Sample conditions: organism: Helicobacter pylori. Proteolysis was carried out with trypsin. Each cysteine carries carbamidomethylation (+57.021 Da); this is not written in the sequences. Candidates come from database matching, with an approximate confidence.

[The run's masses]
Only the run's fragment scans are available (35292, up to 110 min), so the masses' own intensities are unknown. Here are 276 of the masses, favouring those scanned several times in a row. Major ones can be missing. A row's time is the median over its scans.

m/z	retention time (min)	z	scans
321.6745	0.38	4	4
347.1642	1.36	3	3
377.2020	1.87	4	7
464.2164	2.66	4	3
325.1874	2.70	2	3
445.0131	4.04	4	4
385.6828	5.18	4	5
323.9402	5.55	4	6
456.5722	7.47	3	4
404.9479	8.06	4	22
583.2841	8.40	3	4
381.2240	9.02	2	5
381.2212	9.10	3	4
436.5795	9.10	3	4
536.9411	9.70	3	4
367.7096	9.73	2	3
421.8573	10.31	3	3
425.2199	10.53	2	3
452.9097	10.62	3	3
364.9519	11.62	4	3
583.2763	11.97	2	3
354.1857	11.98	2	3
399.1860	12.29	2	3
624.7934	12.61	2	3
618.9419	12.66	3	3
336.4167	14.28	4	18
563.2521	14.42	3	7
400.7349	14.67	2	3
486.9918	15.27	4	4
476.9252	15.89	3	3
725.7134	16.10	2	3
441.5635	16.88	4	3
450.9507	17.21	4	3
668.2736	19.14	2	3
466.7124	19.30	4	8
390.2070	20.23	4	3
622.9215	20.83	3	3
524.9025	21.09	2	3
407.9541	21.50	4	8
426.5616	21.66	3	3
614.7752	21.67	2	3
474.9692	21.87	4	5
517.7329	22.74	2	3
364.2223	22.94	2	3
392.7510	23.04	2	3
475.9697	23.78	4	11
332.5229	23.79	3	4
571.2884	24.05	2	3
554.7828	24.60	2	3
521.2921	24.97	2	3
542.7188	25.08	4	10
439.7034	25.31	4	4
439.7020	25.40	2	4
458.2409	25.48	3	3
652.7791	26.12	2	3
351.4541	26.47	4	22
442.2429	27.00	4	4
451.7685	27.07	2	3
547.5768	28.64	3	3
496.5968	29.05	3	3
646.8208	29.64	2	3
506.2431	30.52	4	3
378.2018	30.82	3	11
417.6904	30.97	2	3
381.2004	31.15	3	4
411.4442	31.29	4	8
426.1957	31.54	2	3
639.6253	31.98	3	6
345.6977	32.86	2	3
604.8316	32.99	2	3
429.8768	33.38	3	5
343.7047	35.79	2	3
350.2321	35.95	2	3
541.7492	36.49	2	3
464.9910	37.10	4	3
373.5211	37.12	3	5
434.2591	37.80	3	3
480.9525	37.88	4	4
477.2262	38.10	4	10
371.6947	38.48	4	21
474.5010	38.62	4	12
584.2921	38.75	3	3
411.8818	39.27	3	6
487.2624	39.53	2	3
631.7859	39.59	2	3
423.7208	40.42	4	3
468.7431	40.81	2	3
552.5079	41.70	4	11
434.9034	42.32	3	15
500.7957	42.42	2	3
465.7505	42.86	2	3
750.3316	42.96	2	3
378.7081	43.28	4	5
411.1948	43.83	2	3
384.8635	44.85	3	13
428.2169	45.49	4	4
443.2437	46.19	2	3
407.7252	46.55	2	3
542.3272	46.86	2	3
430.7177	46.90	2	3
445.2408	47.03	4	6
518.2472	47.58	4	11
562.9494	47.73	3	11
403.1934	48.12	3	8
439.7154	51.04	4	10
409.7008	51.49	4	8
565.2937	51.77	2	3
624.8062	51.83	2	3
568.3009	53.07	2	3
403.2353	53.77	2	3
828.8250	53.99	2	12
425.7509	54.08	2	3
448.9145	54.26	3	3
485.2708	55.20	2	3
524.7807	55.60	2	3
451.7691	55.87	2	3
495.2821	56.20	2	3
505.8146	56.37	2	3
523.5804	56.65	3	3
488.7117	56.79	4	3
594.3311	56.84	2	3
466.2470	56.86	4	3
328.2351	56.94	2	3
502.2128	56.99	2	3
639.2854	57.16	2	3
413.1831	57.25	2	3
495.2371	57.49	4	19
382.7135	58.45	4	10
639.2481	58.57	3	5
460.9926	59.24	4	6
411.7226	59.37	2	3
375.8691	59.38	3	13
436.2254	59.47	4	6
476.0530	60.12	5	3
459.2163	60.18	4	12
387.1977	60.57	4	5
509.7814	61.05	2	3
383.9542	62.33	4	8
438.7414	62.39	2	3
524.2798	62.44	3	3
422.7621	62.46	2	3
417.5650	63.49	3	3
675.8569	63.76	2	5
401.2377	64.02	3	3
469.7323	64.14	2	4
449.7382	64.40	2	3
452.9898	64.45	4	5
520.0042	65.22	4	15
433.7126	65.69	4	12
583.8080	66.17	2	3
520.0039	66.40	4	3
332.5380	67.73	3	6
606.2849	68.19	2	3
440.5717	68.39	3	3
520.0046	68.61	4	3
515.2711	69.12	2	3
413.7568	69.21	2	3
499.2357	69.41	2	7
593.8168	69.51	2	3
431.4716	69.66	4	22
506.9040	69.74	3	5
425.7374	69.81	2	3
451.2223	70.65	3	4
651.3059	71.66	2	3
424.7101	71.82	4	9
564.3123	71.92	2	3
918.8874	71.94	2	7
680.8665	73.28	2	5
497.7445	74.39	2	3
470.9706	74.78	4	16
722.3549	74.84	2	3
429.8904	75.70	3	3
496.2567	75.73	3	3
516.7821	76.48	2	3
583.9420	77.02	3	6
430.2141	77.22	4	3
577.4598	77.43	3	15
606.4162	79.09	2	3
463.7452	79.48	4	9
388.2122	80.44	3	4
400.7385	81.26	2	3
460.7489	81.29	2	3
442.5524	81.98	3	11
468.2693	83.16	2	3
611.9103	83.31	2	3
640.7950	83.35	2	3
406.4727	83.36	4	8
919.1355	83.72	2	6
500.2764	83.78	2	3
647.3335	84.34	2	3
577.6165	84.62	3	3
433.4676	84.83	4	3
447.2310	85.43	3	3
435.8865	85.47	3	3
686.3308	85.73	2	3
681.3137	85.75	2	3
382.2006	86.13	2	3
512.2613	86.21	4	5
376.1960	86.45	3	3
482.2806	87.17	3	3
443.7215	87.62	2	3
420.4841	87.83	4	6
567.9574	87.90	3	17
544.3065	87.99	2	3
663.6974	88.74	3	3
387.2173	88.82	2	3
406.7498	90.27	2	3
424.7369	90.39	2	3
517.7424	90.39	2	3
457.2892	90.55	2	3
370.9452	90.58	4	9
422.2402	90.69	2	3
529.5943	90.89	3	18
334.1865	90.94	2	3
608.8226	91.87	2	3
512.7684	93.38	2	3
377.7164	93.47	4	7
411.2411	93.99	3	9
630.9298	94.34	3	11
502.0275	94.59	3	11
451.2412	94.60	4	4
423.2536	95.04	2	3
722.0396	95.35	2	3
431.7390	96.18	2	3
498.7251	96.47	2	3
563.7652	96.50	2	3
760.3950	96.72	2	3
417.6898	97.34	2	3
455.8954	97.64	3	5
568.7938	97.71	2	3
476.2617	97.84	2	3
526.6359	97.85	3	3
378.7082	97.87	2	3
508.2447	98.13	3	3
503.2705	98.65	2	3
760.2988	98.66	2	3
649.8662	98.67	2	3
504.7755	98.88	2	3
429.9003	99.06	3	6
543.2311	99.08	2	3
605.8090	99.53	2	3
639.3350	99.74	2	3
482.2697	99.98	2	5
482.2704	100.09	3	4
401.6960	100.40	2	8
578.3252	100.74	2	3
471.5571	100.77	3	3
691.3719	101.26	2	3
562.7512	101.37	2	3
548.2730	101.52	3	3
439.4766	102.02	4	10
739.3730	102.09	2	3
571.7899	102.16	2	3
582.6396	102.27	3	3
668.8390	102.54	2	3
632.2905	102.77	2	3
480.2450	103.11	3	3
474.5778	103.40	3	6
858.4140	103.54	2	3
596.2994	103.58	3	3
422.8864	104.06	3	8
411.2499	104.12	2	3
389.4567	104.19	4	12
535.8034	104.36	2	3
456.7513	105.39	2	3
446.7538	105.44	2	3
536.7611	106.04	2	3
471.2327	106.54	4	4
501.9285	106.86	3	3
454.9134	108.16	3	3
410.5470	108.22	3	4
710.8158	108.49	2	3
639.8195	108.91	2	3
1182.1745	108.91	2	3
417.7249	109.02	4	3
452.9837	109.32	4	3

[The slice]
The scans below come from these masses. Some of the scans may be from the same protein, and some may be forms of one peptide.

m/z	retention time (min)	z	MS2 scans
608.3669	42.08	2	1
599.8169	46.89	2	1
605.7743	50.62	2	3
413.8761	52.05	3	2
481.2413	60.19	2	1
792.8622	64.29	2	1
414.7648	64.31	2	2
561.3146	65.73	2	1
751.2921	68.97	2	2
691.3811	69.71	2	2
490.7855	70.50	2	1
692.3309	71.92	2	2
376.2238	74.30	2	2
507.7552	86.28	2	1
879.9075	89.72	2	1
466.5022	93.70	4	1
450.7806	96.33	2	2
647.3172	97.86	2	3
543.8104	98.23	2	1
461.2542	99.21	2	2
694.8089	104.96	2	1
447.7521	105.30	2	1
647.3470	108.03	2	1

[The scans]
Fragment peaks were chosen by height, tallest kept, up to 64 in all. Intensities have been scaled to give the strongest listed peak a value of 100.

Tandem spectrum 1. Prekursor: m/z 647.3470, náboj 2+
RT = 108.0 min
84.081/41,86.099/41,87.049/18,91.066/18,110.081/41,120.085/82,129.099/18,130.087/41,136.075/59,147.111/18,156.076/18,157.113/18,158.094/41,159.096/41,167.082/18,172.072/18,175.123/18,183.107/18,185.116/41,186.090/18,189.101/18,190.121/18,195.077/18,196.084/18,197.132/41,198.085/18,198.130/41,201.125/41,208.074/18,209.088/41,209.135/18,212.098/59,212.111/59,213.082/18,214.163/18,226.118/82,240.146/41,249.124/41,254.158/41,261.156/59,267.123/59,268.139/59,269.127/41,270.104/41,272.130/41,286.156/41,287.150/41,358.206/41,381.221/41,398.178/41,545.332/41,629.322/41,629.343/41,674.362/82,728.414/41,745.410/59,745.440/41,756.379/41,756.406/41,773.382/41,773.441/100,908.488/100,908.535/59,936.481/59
Putative peptide: RQLFEVYPNK (confidence 0.99)
Protein: NAD-dependent protein deacylase (cobB, A0AB74KLE8)
Peaks accounted for: 84.081 (immonium K-17), 86.099 (immonium L/I), 129.099 (y1-18), 130.087 (y1-17), 136.075 (immonium Y), 147.111 (y1), 261.156 (y2), 268.139 (b2-17), 358.206 (y3), 381.221 (b3-17), 545.332 (b4), 674.362 (b5), 745.440 (a6), 756.406 (b6-17), 773.441 (b6), 908.488 (a7), 936.481 (b7)

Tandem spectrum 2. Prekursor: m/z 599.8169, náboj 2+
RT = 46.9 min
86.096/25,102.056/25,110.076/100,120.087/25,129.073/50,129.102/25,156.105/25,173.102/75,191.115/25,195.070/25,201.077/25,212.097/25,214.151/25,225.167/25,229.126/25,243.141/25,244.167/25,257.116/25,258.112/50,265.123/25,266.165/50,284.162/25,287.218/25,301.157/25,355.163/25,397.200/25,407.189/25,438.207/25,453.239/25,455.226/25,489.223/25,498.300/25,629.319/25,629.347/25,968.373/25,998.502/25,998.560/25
Putative peptide: AEGAQIMTIHK (confidence 0.99)
Protein: DNA 3'-5' helicase (F7218_02680, A0A7K1NZC2)
Peaks accounted for: 86.096 (immonium L/I), 102.056 (immonium E), 129.102 (y1-18), 258.112 (b3), 266.165 (y2-18), 284.162 (y2), 498.300 (y4), 629.347 (y5), 998.560 (y9)

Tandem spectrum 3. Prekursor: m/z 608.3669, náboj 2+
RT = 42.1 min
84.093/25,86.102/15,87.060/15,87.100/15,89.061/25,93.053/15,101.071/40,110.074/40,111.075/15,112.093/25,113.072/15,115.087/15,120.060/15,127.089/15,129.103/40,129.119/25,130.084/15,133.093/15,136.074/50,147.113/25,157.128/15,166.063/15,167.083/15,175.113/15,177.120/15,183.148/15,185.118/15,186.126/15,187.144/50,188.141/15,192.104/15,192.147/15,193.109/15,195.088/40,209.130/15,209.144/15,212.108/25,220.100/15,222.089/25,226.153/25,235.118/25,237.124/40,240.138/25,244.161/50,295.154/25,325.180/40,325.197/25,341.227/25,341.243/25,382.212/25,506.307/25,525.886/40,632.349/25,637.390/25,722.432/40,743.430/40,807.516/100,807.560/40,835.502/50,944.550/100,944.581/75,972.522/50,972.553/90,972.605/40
Putative peptide: ALRPNLGLHPK (confidence 0.99)
Protein: Pseudaminic acid synthase (pseI, O24980)
Peaks accounted for: 110.074 (immonium H), 129.103 (y1-18), 130.084 (y1-17), 147.113 (y1), 157.128 (a2), 226.153 (y2-18), 244.161 (y2), 341.227 (b3), 722.432 (b7), 807.516 (a8), 835.502 (b8), 944.581 (a9), 972.553 (b9)

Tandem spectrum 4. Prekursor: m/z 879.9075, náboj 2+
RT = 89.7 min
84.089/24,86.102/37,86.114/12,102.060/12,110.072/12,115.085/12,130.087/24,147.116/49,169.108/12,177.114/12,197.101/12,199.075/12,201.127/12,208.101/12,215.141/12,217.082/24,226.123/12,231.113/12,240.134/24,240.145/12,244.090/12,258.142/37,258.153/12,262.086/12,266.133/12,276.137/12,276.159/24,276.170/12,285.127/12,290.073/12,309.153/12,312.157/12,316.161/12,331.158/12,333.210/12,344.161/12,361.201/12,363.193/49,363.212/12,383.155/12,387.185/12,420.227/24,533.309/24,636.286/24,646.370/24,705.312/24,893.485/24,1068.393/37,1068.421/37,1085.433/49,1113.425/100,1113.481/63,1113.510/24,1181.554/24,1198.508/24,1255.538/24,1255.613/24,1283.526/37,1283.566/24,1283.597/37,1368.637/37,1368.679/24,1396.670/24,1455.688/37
Putative peptide: RGFSTSSTCEIGLSEK (confidence 0.99)
Protein: D-lactate dehydrogenase (cytochrome) (EGV97_01930, A0A4Y4XJH9)
Peaks accounted for: 130.087 (y1-17), 147.116 (y1), 197.101 (b2-17), 258.142 (y2-18), 276.159 (y2), 333.210 (a3), 344.161 (b3-17), 361.201 (b3), 363.193 (y3), 533.309 (y5), 636.286 (b6), 646.370 (y6), 705.312 (b7-18), 1113.481 (b10), 1283.566 (b12), 1368.679 (a13), 1396.670 (b13)

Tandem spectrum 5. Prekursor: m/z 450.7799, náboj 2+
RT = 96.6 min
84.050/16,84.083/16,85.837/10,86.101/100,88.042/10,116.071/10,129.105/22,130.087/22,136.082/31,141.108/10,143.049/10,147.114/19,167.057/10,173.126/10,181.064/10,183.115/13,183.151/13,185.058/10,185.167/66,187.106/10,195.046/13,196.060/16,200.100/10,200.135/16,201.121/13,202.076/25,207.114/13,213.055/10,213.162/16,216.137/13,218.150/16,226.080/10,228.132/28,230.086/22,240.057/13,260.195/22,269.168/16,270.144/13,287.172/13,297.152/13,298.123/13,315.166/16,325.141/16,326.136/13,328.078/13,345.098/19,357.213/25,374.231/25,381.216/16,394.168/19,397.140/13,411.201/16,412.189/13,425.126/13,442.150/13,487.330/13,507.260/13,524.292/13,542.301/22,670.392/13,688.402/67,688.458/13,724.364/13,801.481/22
Putative peptide: VLGGSLNLK (confidence 0.99)
Protein: Cadmium, zinc and cobalt-transporting ATPase (cadA, Q59465)
Peaks accounted for: 84.083 (immonium K-17), 129.105 (y1-18), 130.087 (y1-17), 147.114 (y1), 185.167 (a2), 213.162 (b2), 228.132 (internal LGG), 260.195 (y2), 297.152 (internal SLN-18), 315.166 (internal SLN), 357.213 (y3-17), 374.231 (y3), 487.330 (y4), 670.392 (y7-18), 688.402 (y7), 801.481 (y8)

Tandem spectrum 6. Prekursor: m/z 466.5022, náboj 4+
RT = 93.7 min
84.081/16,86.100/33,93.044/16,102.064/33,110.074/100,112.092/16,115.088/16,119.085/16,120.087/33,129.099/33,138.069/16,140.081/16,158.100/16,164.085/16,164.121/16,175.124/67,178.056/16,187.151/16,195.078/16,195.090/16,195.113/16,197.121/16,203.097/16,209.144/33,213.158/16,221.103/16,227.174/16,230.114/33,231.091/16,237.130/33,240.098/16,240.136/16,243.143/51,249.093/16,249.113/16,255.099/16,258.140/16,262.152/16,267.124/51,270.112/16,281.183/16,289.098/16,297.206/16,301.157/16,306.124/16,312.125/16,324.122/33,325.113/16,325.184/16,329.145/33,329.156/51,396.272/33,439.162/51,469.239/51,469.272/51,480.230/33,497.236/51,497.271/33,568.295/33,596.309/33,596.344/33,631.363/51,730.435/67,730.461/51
Putative peptide: GDRPAVVNGEHVIITER picked at isotope +1 (confidence 0.40) / GDRPAVVN[+0.9840]GEHVIITER (confidence 0.30)
Protein: Fumarate reductase flavoprotein subunit (frdA, Q9ZMP0), if the peptide is right
Peaks accounted for (first sequence): 175.124 (y1), 301.157 (a3), 312.125 (b3-17), 324.122 (internal GEH), 329.156 (b3), 469.239 (a5), 480.230 (b5-17), 497.236 (b5), 596.309 (b6), 631.363 (y5), 730.435 (y6)

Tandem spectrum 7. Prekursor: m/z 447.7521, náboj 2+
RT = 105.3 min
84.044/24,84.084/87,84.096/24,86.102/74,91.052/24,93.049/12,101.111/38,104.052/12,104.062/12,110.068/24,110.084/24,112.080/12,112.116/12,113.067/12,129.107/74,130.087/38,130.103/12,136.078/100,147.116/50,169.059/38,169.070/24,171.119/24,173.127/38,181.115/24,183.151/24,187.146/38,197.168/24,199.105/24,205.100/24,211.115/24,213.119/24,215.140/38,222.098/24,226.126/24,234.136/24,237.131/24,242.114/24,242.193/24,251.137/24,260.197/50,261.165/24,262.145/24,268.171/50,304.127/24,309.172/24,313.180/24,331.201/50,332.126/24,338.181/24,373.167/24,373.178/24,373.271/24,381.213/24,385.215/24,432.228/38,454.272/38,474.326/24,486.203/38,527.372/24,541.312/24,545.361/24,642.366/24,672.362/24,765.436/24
Putative peptide: EGYATLLK (confidence 0.50) / EGYATLIK (confidence 0.50)
Protein: Periplasmic protein (F7218_03260, A0A7K1NZN4)
Peaks accounted for (first sequence): 84.044 (immonium E-18), 130.087 (y1-17), 136.078 (immonium Y), 147.116 (y1), 169.059 (b2-18), 260.197 (y2), 332.126 (b3-18), 373.271 (y3), 474.326 (y4), 527.372 (y5-18), 545.361 (y5), 765.436 (y7)

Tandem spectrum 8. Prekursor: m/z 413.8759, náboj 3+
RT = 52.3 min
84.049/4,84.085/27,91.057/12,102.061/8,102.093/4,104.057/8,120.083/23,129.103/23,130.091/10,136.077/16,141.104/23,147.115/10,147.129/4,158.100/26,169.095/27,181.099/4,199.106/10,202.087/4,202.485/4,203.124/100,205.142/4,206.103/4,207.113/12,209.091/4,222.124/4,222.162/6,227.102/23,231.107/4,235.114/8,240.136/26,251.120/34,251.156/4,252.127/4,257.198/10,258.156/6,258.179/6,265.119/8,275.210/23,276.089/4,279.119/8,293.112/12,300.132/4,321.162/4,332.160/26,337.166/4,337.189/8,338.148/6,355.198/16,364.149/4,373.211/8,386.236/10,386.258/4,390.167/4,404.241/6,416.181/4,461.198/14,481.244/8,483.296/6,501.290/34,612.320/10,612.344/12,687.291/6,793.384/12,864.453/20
Putative peptide: FMPAYEPEKK (confidence 0.99)
Protein: Fumarate reductase flavoprotein subunit (frdA, Q9ZMP0)
Peaks accounted for: 120.083 (immonium F), 129.103 (y1-18), 130.091 (y1-17), 136.077 (immonium Y), 147.115 (y1), 251.120 (a2), 251.156 (y4(2+)), 252.127 (a2 M+1), 257.198 (y2-18), 258.179 (y2-17), 275.210 (y2), 279.119 (b2), 332.160 (internal PAY), 337.189 (internal PEK-18), 355.198 (internal PEK), 364.149 (internal AYE), 386.236 (y3-18), 390.167 (internal YEP), 404.241 (y3), 461.198 (internal PAYE), 481.244 (y8(2+)), 483.296 (y4-18), 501.290 (y4), 612.344 (y5-18), 687.291 (internal PAYEPE), 793.384 (y6), 864.453 (y7)

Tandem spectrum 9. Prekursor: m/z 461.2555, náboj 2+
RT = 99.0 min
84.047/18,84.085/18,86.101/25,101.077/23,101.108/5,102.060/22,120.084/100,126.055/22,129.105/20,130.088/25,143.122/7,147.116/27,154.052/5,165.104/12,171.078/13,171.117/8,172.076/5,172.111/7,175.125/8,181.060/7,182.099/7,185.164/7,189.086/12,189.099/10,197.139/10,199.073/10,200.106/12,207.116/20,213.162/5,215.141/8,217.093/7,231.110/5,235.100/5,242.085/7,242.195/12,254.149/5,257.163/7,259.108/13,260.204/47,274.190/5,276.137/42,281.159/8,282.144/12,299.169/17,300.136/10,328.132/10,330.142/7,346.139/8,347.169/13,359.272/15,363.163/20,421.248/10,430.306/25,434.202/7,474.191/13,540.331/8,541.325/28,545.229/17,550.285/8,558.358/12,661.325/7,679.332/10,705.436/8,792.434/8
Putative peptide: ESFQAVLK (confidence 0.99)
Protein: Ribosome maturation factor RimP (rimP, A0ABD7CBM7)
Peaks accounted for: 84.047 (immonium E-18), 101.108 (immonium K), 102.060 (a1), 120.084 (immonium F), 129.105 (y1-18), 130.088 (y1-17), 147.116 (y1), 189.086 (a2), 199.073 (b2-18), 217.093 (b2), 260.204 (y2), 299.169 (internal QAV), 346.139 (b3-18), 347.169 (internal FQA), 359.272 (y3), 363.163 (internal SFQ), 430.306 (y4), 434.202 (internal SFQA), 474.191 (b4-18), 541.325 (y5-17), 545.229 (b5-18), 558.358 (y5), 705.436 (y6), 792.434 (y7)

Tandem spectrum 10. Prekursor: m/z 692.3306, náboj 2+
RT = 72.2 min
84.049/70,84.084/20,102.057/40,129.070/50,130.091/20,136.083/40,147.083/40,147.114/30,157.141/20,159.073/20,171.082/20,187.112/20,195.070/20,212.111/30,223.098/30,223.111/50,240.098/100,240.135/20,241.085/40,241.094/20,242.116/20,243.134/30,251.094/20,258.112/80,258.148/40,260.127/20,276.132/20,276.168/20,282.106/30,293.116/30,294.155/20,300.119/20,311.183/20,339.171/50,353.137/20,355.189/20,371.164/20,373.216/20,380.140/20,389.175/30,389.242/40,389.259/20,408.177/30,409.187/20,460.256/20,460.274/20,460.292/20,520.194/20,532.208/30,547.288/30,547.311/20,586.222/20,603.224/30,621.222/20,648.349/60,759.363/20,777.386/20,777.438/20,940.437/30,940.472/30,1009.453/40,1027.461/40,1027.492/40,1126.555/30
Putative peptide: EQVSYETSALEK (confidence 0.99)
Protein: DNA polymerase III subunit gamma/tau (dnaX, A0A7K1P1D1)
Peaks accounted for: 102.057 (a1), 130.091 (y1-17), 147.114 (y1), 240.098 (b2-18), 241.085 (b2-17), 242.116 (internal TSA-18), 258.112 (b2), 258.148 (y2-18), 260.127 (internal TSA), 339.171 (b3-18), 380.140 (internal SYE), 389.242 (y3), 460.274 (y4), 547.311 (y5), 648.349 (y6), 759.363 (y7-18), 777.386 (y7), 940.472 (y8), 1009.453 (y9-18), 1027.492 (y9), 1126.555 (y10)

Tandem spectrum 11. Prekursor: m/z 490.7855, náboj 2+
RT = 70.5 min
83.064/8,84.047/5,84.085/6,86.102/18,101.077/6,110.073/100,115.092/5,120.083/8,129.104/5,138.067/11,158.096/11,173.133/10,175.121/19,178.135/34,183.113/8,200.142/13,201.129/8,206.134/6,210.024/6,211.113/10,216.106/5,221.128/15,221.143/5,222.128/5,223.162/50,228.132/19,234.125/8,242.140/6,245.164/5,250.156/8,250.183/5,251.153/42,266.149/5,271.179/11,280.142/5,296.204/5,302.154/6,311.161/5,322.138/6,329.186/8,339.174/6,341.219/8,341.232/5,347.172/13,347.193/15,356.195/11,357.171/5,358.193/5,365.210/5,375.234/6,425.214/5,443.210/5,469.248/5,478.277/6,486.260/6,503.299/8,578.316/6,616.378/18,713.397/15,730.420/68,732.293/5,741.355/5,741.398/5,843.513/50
Putative peptide: HLNLQSLR (confidence 0.99)
Protein: Phosphoglucosamine mutase (glmM, P25177)
Peaks accounted for: 84.047 (immonium Q-17), 110.073 (immonium H), 158.096 (y1-17), 173.133 (internal SL-28), 175.121 (y1), 183.113 (internal SL-18), 200.142 (internal LN-28), 201.129 (internal SL), 223.162 (a2), 228.132 (internal LN), 251.153 (b2), 271.179 (y2-17), 329.186 (internal LQS), 341.219 (internal LNL), 347.172 (b3-18), 347.193 (b6(2+)), 356.195 (internal NLQ), 365.210 (b3), 375.234 (y3), 478.277 (b4), 486.260 (y4-17), 503.299 (y4), 616.378 (y5), 713.397 (y6-17), 730.420 (y6), 843.513 (y7)

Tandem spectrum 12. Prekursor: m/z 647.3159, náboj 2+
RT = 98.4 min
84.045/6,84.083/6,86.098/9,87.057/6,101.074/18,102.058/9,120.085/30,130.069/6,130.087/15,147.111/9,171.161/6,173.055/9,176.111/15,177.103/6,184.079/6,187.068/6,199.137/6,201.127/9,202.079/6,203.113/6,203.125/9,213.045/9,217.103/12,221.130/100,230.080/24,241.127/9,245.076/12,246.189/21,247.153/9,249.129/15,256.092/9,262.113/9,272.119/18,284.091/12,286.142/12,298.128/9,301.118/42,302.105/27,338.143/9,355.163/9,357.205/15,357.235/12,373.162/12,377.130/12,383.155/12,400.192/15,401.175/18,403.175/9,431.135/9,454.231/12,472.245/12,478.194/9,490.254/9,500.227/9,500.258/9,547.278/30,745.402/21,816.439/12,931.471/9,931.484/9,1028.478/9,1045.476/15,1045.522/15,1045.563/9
Putative peptide: TFNDAVVGDEVK (confidence 0.99)
Protein: Polyisoprenoid-binding protein (HK440_07125, A0A0J8GYW4)
Peaks accounted for: 84.045 (immonium E-18), 84.083 (immonium K-17), 87.057 (immonium N), 102.058 (immonium E), 130.087 (y1-17), 147.111 (y1), 221.130 (a2), 246.189 (y2), 249.129 (b2), 286.142 (internal DAV), 301.118 (internal NDA), 357.205 (y3-18), 401.175 (internal VGDE), 472.245 (y4-18), 478.194 (b4), 490.254 (y4), 547.278 (y5), 745.402 (y7), 816.439 (y8), 931.471 (y9), 1028.478 (y10-17), 1045.522 (y10)

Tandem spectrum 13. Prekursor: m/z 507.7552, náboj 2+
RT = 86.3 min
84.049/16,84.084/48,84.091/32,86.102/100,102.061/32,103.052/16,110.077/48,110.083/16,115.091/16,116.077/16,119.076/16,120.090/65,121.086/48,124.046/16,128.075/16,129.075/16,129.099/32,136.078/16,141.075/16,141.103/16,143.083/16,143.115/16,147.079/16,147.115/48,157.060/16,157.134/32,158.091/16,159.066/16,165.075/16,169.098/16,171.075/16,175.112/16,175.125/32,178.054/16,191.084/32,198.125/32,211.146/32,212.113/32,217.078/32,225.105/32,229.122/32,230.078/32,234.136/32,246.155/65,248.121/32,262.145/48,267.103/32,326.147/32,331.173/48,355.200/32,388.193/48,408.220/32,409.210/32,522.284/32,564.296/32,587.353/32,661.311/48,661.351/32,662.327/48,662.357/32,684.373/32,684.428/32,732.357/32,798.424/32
Putative peptide: TDNPLLDAR (confidence 0.90)
Protein: Bifunctional diaminohydroxyphosphoribosylaminopyrimidine deaminase/5-amino-6-(5-phosphoribosylamino)uracil reductase (HG562_07470, A0AAE7P6B4)
Peaks accounted for: 158.091 (y1-17), 175.125 (y1), 217.078 (b2), 229.122 (y2-17), 246.155 (y2), 587.353 (y5), 684.428 (y6), 798.424 (y7)

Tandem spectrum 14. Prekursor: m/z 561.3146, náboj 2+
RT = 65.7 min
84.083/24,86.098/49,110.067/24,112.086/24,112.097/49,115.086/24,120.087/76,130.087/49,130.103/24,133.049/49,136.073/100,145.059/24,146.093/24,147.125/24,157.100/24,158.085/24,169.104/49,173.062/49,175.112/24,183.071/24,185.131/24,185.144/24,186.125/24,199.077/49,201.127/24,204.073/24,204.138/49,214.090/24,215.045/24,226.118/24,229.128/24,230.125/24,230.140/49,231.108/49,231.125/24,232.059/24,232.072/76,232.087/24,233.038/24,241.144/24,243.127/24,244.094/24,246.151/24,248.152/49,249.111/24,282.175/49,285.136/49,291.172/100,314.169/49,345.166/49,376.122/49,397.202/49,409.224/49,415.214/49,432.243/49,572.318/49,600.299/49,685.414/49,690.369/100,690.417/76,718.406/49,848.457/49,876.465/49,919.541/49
Putative peptide: QFRPAIYAR (confidence 0.99)
Protein: Metalloendopeptidase like protein (NCTC13338_01021, A0A377IRH3)
Peaks accounted for: 86.098 (immonium L/I), 112.086 (immonium R-17), 136.073 (immonium Y), 158.085 (y1-17), 175.112 (y1), 229.128 (y2-17), 246.151 (y2), 409.224 (y3), 415.214 (b3-17), 432.243 (b3), 572.318 (a5), 600.299 (b5), 690.369 (y6), 848.457 (a7), 876.465 (b7)

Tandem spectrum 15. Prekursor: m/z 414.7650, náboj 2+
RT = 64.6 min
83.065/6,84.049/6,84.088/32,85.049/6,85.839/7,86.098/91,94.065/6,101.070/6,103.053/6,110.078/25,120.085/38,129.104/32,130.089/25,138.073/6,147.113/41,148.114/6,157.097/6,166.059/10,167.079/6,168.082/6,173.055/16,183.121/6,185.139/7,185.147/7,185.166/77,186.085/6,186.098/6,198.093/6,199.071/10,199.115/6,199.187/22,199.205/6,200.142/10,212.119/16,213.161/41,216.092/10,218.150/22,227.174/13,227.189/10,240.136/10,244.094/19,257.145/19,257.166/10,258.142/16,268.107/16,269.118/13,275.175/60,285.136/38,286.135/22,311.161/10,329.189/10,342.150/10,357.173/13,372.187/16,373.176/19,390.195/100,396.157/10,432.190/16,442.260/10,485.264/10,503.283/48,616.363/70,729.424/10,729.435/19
Putative peptide: VLIIN[+0.9840]GAK (confidence 0.99)
Protein: NADPH quinone reductase MdaB (DD776_03470, A0A496JCI7)
Peaks accounted for: 86.098 (immonium L/I), 129.104 (y1-18), 130.089 (y1-17), 147.113 (y1), 148.114 (y1 M+1), 173.055 (internal N[+0.9840]G), 185.166 (a2), 200.142 (y2-18), 213.161 (b2), 218.150 (y2), 227.174 (internal LI), 244.094 (internal N[+0.9840]GA), 257.166 (y3-18), 258.142 (y3-17), 275.175 (y3), 286.135 (internal IN[+0.9840]G), 357.173 (internal IN[+0.9840]GA), 372.187 (y4-18), 373.176 (y4-17), 390.195 (y4), 503.283 (y5), 616.363 (y6), 729.435 (y7)

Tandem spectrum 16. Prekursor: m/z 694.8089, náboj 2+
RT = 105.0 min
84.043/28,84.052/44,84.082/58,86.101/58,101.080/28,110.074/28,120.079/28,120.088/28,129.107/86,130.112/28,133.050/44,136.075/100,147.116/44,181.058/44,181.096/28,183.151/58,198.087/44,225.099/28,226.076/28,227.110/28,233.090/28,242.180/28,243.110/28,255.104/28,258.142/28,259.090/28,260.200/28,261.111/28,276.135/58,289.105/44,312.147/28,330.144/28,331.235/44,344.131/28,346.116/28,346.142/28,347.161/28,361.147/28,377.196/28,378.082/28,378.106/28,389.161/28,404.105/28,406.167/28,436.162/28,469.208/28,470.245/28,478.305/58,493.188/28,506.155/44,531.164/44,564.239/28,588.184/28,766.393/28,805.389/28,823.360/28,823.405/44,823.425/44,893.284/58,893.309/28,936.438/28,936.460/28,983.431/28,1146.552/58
Putative peptide: QNYCGCQFALK (confidence 0.99)
Protein: Epoxyqueuosine reductase QueH (queH, A0AAE7P9N7)
Peaks accounted for: 84.043 (immonium Q-17), 84.082 (immonium K-17), 120.079 (immonium F), 136.075 (immonium Y), 147.116 (y1), 225.099 (b2-18), 226.076 (b2-17), 243.110 (b2), 260.200 (y2), 331.235 (y3), 346.116 (internal GCQ), 389.161 (b3-17), 406.167 (b3), 436.162 (internal CQF), 478.305 (y4), 493.188 (internal GCQF), 506.155 (internal CGCQ), 766.393 (y6), 823.405 (y7), 893.309 (b7-18), 983.431 (y8), 1146.552 (y9)

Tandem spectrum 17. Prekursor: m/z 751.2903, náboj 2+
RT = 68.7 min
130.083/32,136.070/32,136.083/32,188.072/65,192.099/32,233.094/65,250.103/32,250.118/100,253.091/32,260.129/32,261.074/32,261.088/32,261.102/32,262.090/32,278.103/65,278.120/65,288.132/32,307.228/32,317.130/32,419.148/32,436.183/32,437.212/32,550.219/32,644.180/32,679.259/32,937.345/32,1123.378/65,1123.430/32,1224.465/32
Putative peptide: NYTWEEENCEK (confidence 0.99)
Protein: DUF262 domain-containing protein (B0X64_06850, A0A4Y4XGR3)
Peaks accounted for: 130.083 (y1-17), 250.118 (a2), 261.088 (b2-17), 278.120 (b2), 419.148 (y3-17), 436.183 (y3), 550.219 (y4), 679.259 (y5), 937.345 (y7), 1123.430 (y8), 1224.465 (y9)

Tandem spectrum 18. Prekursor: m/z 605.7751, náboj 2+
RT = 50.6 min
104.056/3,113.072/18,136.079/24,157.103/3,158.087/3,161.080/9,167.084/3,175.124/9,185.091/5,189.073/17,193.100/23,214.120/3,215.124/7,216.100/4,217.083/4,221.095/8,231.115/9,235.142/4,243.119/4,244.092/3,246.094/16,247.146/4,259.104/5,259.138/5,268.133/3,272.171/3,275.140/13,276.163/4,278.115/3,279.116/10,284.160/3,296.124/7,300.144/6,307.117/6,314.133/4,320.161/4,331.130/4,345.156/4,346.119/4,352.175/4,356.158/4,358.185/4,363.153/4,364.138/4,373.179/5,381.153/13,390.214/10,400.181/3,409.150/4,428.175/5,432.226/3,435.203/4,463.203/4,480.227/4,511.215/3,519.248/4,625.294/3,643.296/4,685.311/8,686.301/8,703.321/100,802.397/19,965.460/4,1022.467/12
Putative peptide: GMGYVPSENTR (confidence 0.99)
Protein: DNA-directed RNA polymerase subunit alpha (rpoA, Q9ZJT5)
Peaks accounted for: 104.056 (immonium M), 158.087 (y1-17), 161.080 (a2), 175.124 (y1), 185.091 (internal PS), 189.073 (b2), 216.100 (internal NT), 217.083 (internal SE), 221.095 (internal GY), 244.092 (internal EN), 246.094 (b3), 259.138 (y2-17), 276.163 (y2), 284.160 (internal VPS), 296.124 (internal PSE-18), 314.133 (internal PSE), 320.161 (internal GYV), 352.175 (y6(2+)), 373.179 (y3-17), 381.153 (a4), 390.214 (y3), 409.150 (b4), 428.175 (internal PSEN), 519.248 (y4), 685.311 (y6-18), 686.301 (y6-17), 703.321 (y6), 802.397 (y7), 965.460 (y8), 1022.467 (y9)

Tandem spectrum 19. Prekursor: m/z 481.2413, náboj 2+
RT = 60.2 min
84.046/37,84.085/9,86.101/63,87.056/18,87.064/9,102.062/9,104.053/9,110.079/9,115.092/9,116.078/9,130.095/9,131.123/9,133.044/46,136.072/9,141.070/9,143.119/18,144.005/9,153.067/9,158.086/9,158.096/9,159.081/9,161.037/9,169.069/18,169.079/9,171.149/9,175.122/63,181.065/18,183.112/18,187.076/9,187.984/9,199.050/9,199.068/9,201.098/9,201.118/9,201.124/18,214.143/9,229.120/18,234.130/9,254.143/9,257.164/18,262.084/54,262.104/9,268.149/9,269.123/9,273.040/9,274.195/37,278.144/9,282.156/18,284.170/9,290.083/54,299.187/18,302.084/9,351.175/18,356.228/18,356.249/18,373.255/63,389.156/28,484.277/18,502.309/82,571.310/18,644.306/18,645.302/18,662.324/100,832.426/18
Putative peptide: EGLCEVVR (confidence 0.99)
Protein: Aminotransferase (BCM300_01526, A0A238GX37)
Peaks accounted for: 84.046 (immonium E-18), 133.044 (immonium C(cam)), 158.096 (y1-17), 159.081 (a2), 169.069 (b2-18), 175.122 (y1), 187.076 (b2), 257.164 (y2-17), 274.195 (y2), 282.156 (b3-18), 356.228 (y3-17), 373.255 (y3), 389.156 (internal CEV), 484.277 (y4-18), 502.309 (y4), 644.306 (y5-18), 645.302 (y5-17), 662.324 (y5), 832.426 (y7)

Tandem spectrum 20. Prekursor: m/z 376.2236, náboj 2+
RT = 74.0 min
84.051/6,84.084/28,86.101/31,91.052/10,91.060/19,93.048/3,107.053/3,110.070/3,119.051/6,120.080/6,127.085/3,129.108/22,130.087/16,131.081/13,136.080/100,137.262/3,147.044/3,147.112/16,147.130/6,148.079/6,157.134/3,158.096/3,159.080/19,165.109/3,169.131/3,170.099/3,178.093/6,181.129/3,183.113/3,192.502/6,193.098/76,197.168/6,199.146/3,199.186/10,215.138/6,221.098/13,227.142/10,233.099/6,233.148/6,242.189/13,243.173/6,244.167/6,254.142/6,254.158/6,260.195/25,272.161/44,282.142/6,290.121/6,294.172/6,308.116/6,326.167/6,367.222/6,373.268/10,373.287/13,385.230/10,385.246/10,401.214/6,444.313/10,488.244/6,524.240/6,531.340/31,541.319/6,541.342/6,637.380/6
Putative peptide: GYSALLK (confidence 0.90)
Protein: Phosphoglucosamine mutase (glmM, P25177)
Peaks accounted for: 130.087 (y1-17), 147.112 (y1), 193.098 (a2), 221.098 (b2), 242.189 (y2-18), 243.173 (y2-17), 260.195 (y2), 272.161 (internal SAL), 290.121 (b3-18), 308.116 (b3), 367.222 (parent-18(2+)), 373.287 (y3), 385.246 (internal SALL), 444.313 (y4), 531.340 (y5)

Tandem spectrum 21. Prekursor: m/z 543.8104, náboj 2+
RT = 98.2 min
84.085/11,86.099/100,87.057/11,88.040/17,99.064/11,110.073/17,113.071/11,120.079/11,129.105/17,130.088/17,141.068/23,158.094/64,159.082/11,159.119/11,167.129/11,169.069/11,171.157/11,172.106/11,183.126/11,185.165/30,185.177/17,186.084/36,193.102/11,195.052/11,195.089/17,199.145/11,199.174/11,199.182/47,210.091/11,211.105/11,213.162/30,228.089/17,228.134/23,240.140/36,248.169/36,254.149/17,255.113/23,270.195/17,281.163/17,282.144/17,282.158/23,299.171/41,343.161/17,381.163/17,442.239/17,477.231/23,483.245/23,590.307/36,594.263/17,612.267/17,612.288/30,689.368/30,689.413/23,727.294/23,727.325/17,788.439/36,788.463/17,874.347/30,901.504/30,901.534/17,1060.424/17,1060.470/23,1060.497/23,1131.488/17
Putative peptide: NALVVLNDTK (confidence 0.99)
Protein: S-adenosylmethionine:tRNA ribosyltransferase-isomerase (queA, Q9ZM60)
Peaks accounted for: 87.057 (a1), 88.040 (immonium D), 130.088 (y1-17), 158.094 (a2), 186.084 (b2), 248.169 (y2), 281.163 (b3-18), 282.144 (b3-17), 299.171 (b3), 343.161 (internal LND), 477.231 (y4), 590.307 (y5), 689.368 (y6), 788.439 (y7), 901.534 (y8)

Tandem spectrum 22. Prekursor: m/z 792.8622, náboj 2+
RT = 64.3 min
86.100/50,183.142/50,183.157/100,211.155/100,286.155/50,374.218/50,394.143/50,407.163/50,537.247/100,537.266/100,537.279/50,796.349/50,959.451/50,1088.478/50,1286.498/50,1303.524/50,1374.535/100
Putative peptide: PIANTEYSGDYAQR (confidence 0.90)
Protein: DNA-directed RNA polymerase subunit alpha (rpoA, Q9ZJT5)
Peaks accounted for: 86.100 (immonium L/I), 183.142 (a2), 286.155 (y2-17), 374.218 (y3), 407.163 (internal GDYA), 537.279 (y4), 796.349 (y7), 959.451 (y8), 1088.478 (y9), 1286.498 (y11-17), 1303.524 (y11)

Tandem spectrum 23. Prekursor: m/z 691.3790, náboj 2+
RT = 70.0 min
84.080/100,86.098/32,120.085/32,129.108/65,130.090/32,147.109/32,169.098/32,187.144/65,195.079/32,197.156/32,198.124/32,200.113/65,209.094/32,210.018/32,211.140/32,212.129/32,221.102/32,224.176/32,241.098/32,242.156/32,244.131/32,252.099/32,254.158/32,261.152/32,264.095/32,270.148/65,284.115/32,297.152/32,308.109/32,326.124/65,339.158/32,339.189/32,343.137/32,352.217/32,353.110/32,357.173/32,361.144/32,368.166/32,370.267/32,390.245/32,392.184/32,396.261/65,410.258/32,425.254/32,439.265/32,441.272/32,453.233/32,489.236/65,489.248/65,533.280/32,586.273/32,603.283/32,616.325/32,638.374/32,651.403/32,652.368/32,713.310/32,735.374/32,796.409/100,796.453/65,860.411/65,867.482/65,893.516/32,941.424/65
Putative peptide: KIQAPLQNPMNK (confidence 0.99)
Protein: Polyisoprenoid-binding protein (HK440_07125, A0A0J8GYW4)
Peaks accounted for: 84.080 (immonium K-17), 86.098 (immonium L/I), 130.090 (y1-17), 147.109 (y1), 224.176 (b2-18), 244.131 (y2-17), 261.152 (y2), 352.217 (b3-18), 390.245 (b7(2+)), 392.184 (y3), 441.272 (b4), 489.248 (y4), 586.273 (y5-17), 603.283 (y5), 651.403 (b6), 893.516 (b8)

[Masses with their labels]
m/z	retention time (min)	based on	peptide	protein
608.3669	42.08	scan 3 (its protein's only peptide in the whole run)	ALRPNLGLHPK	pseI (rests on one peptide)
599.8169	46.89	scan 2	AEGAQIMTIHK	DNA 3'-5' helicase (A0A7K1NZC2)
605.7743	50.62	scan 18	GMGYVPSENTR	rpoA
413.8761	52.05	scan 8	FMPAYEPEKK	frdA
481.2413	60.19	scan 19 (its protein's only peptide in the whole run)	EGLCEVVR	Aminotransferase (A0A238GX37) (rests on one peptide)
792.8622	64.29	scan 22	PIANTEYSGDYAQR	rpoA
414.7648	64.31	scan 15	VLIIN[+0.9840]GAK	NADPH quinone reductase MdaB (A0A496JCI7)
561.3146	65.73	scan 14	QFRPAIYAR	Metalloendopeptidase like protein (A0A377IRH3)
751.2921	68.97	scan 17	NYTWEEENCEK	DUF262 domain-containing protein (A0A4Y4XGR3)
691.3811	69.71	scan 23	KIQAPLQNPMNK	Polyisoprenoid-binding protein (A0A0J8GYW4)
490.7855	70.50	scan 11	HLNLQSLR	glmM
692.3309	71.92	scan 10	EQVSYETSALEK	dnaX
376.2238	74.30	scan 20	GYSALLK	glmM
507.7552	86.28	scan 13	TDNPLLDAR	Bifunctional diaminohydroxyphosphoribosylaminopyrimidine deaminase/5-amino-6-(5-phosphoribosylamino)uracil reductase (A0AAE7P6B4)
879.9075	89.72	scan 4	RGFSTSSTCEIGLSEK	D-lactate dehydrogenase (cytochrome) (A0A4Y4XJH9)
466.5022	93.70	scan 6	GDRPAVVNGEHVIITER picked at isotope +1 (only a guess)	frdA, if the peptide is right
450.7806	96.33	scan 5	VLGGSLNLK	cadA
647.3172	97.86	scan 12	TFNDAVVGDEVK	Polyisoprenoid-binding protein (A0A0J8GYW4)
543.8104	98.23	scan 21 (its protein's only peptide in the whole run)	NALVVLNDTK	queA (rests on one peptide)
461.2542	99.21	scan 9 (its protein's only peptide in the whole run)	ESFQAVLK	rimP (rests on one peptide)
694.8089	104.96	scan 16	QNYCGCQFALK	queH
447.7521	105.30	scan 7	EGYATLLK (I or L uncertain)	Periplasmic protein (A0A7K1NZN4)
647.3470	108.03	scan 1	RQLFEVYPNK	cobB

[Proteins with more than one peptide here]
- Scans 11 and 20: 2 peptides of Phosphoglucosamine mutase (glmM, P25177). These scans cover residues 170-177 and 391-397 of its 445 residues.
- Scans 12 and 23: 2 peptides of Polyisoprenoid-binding protein (HK440_07125, A0A0J8GYW4). These scans cover residues 128-139 and 161-172 of its 182 residues.
- Scans 18 and 22: 2 peptides of DNA-directed RNA polymerase subunit alpha (rpoA, Q9ZJT5). These scans cover residues 156-166 and 238-251 of its 344 residues.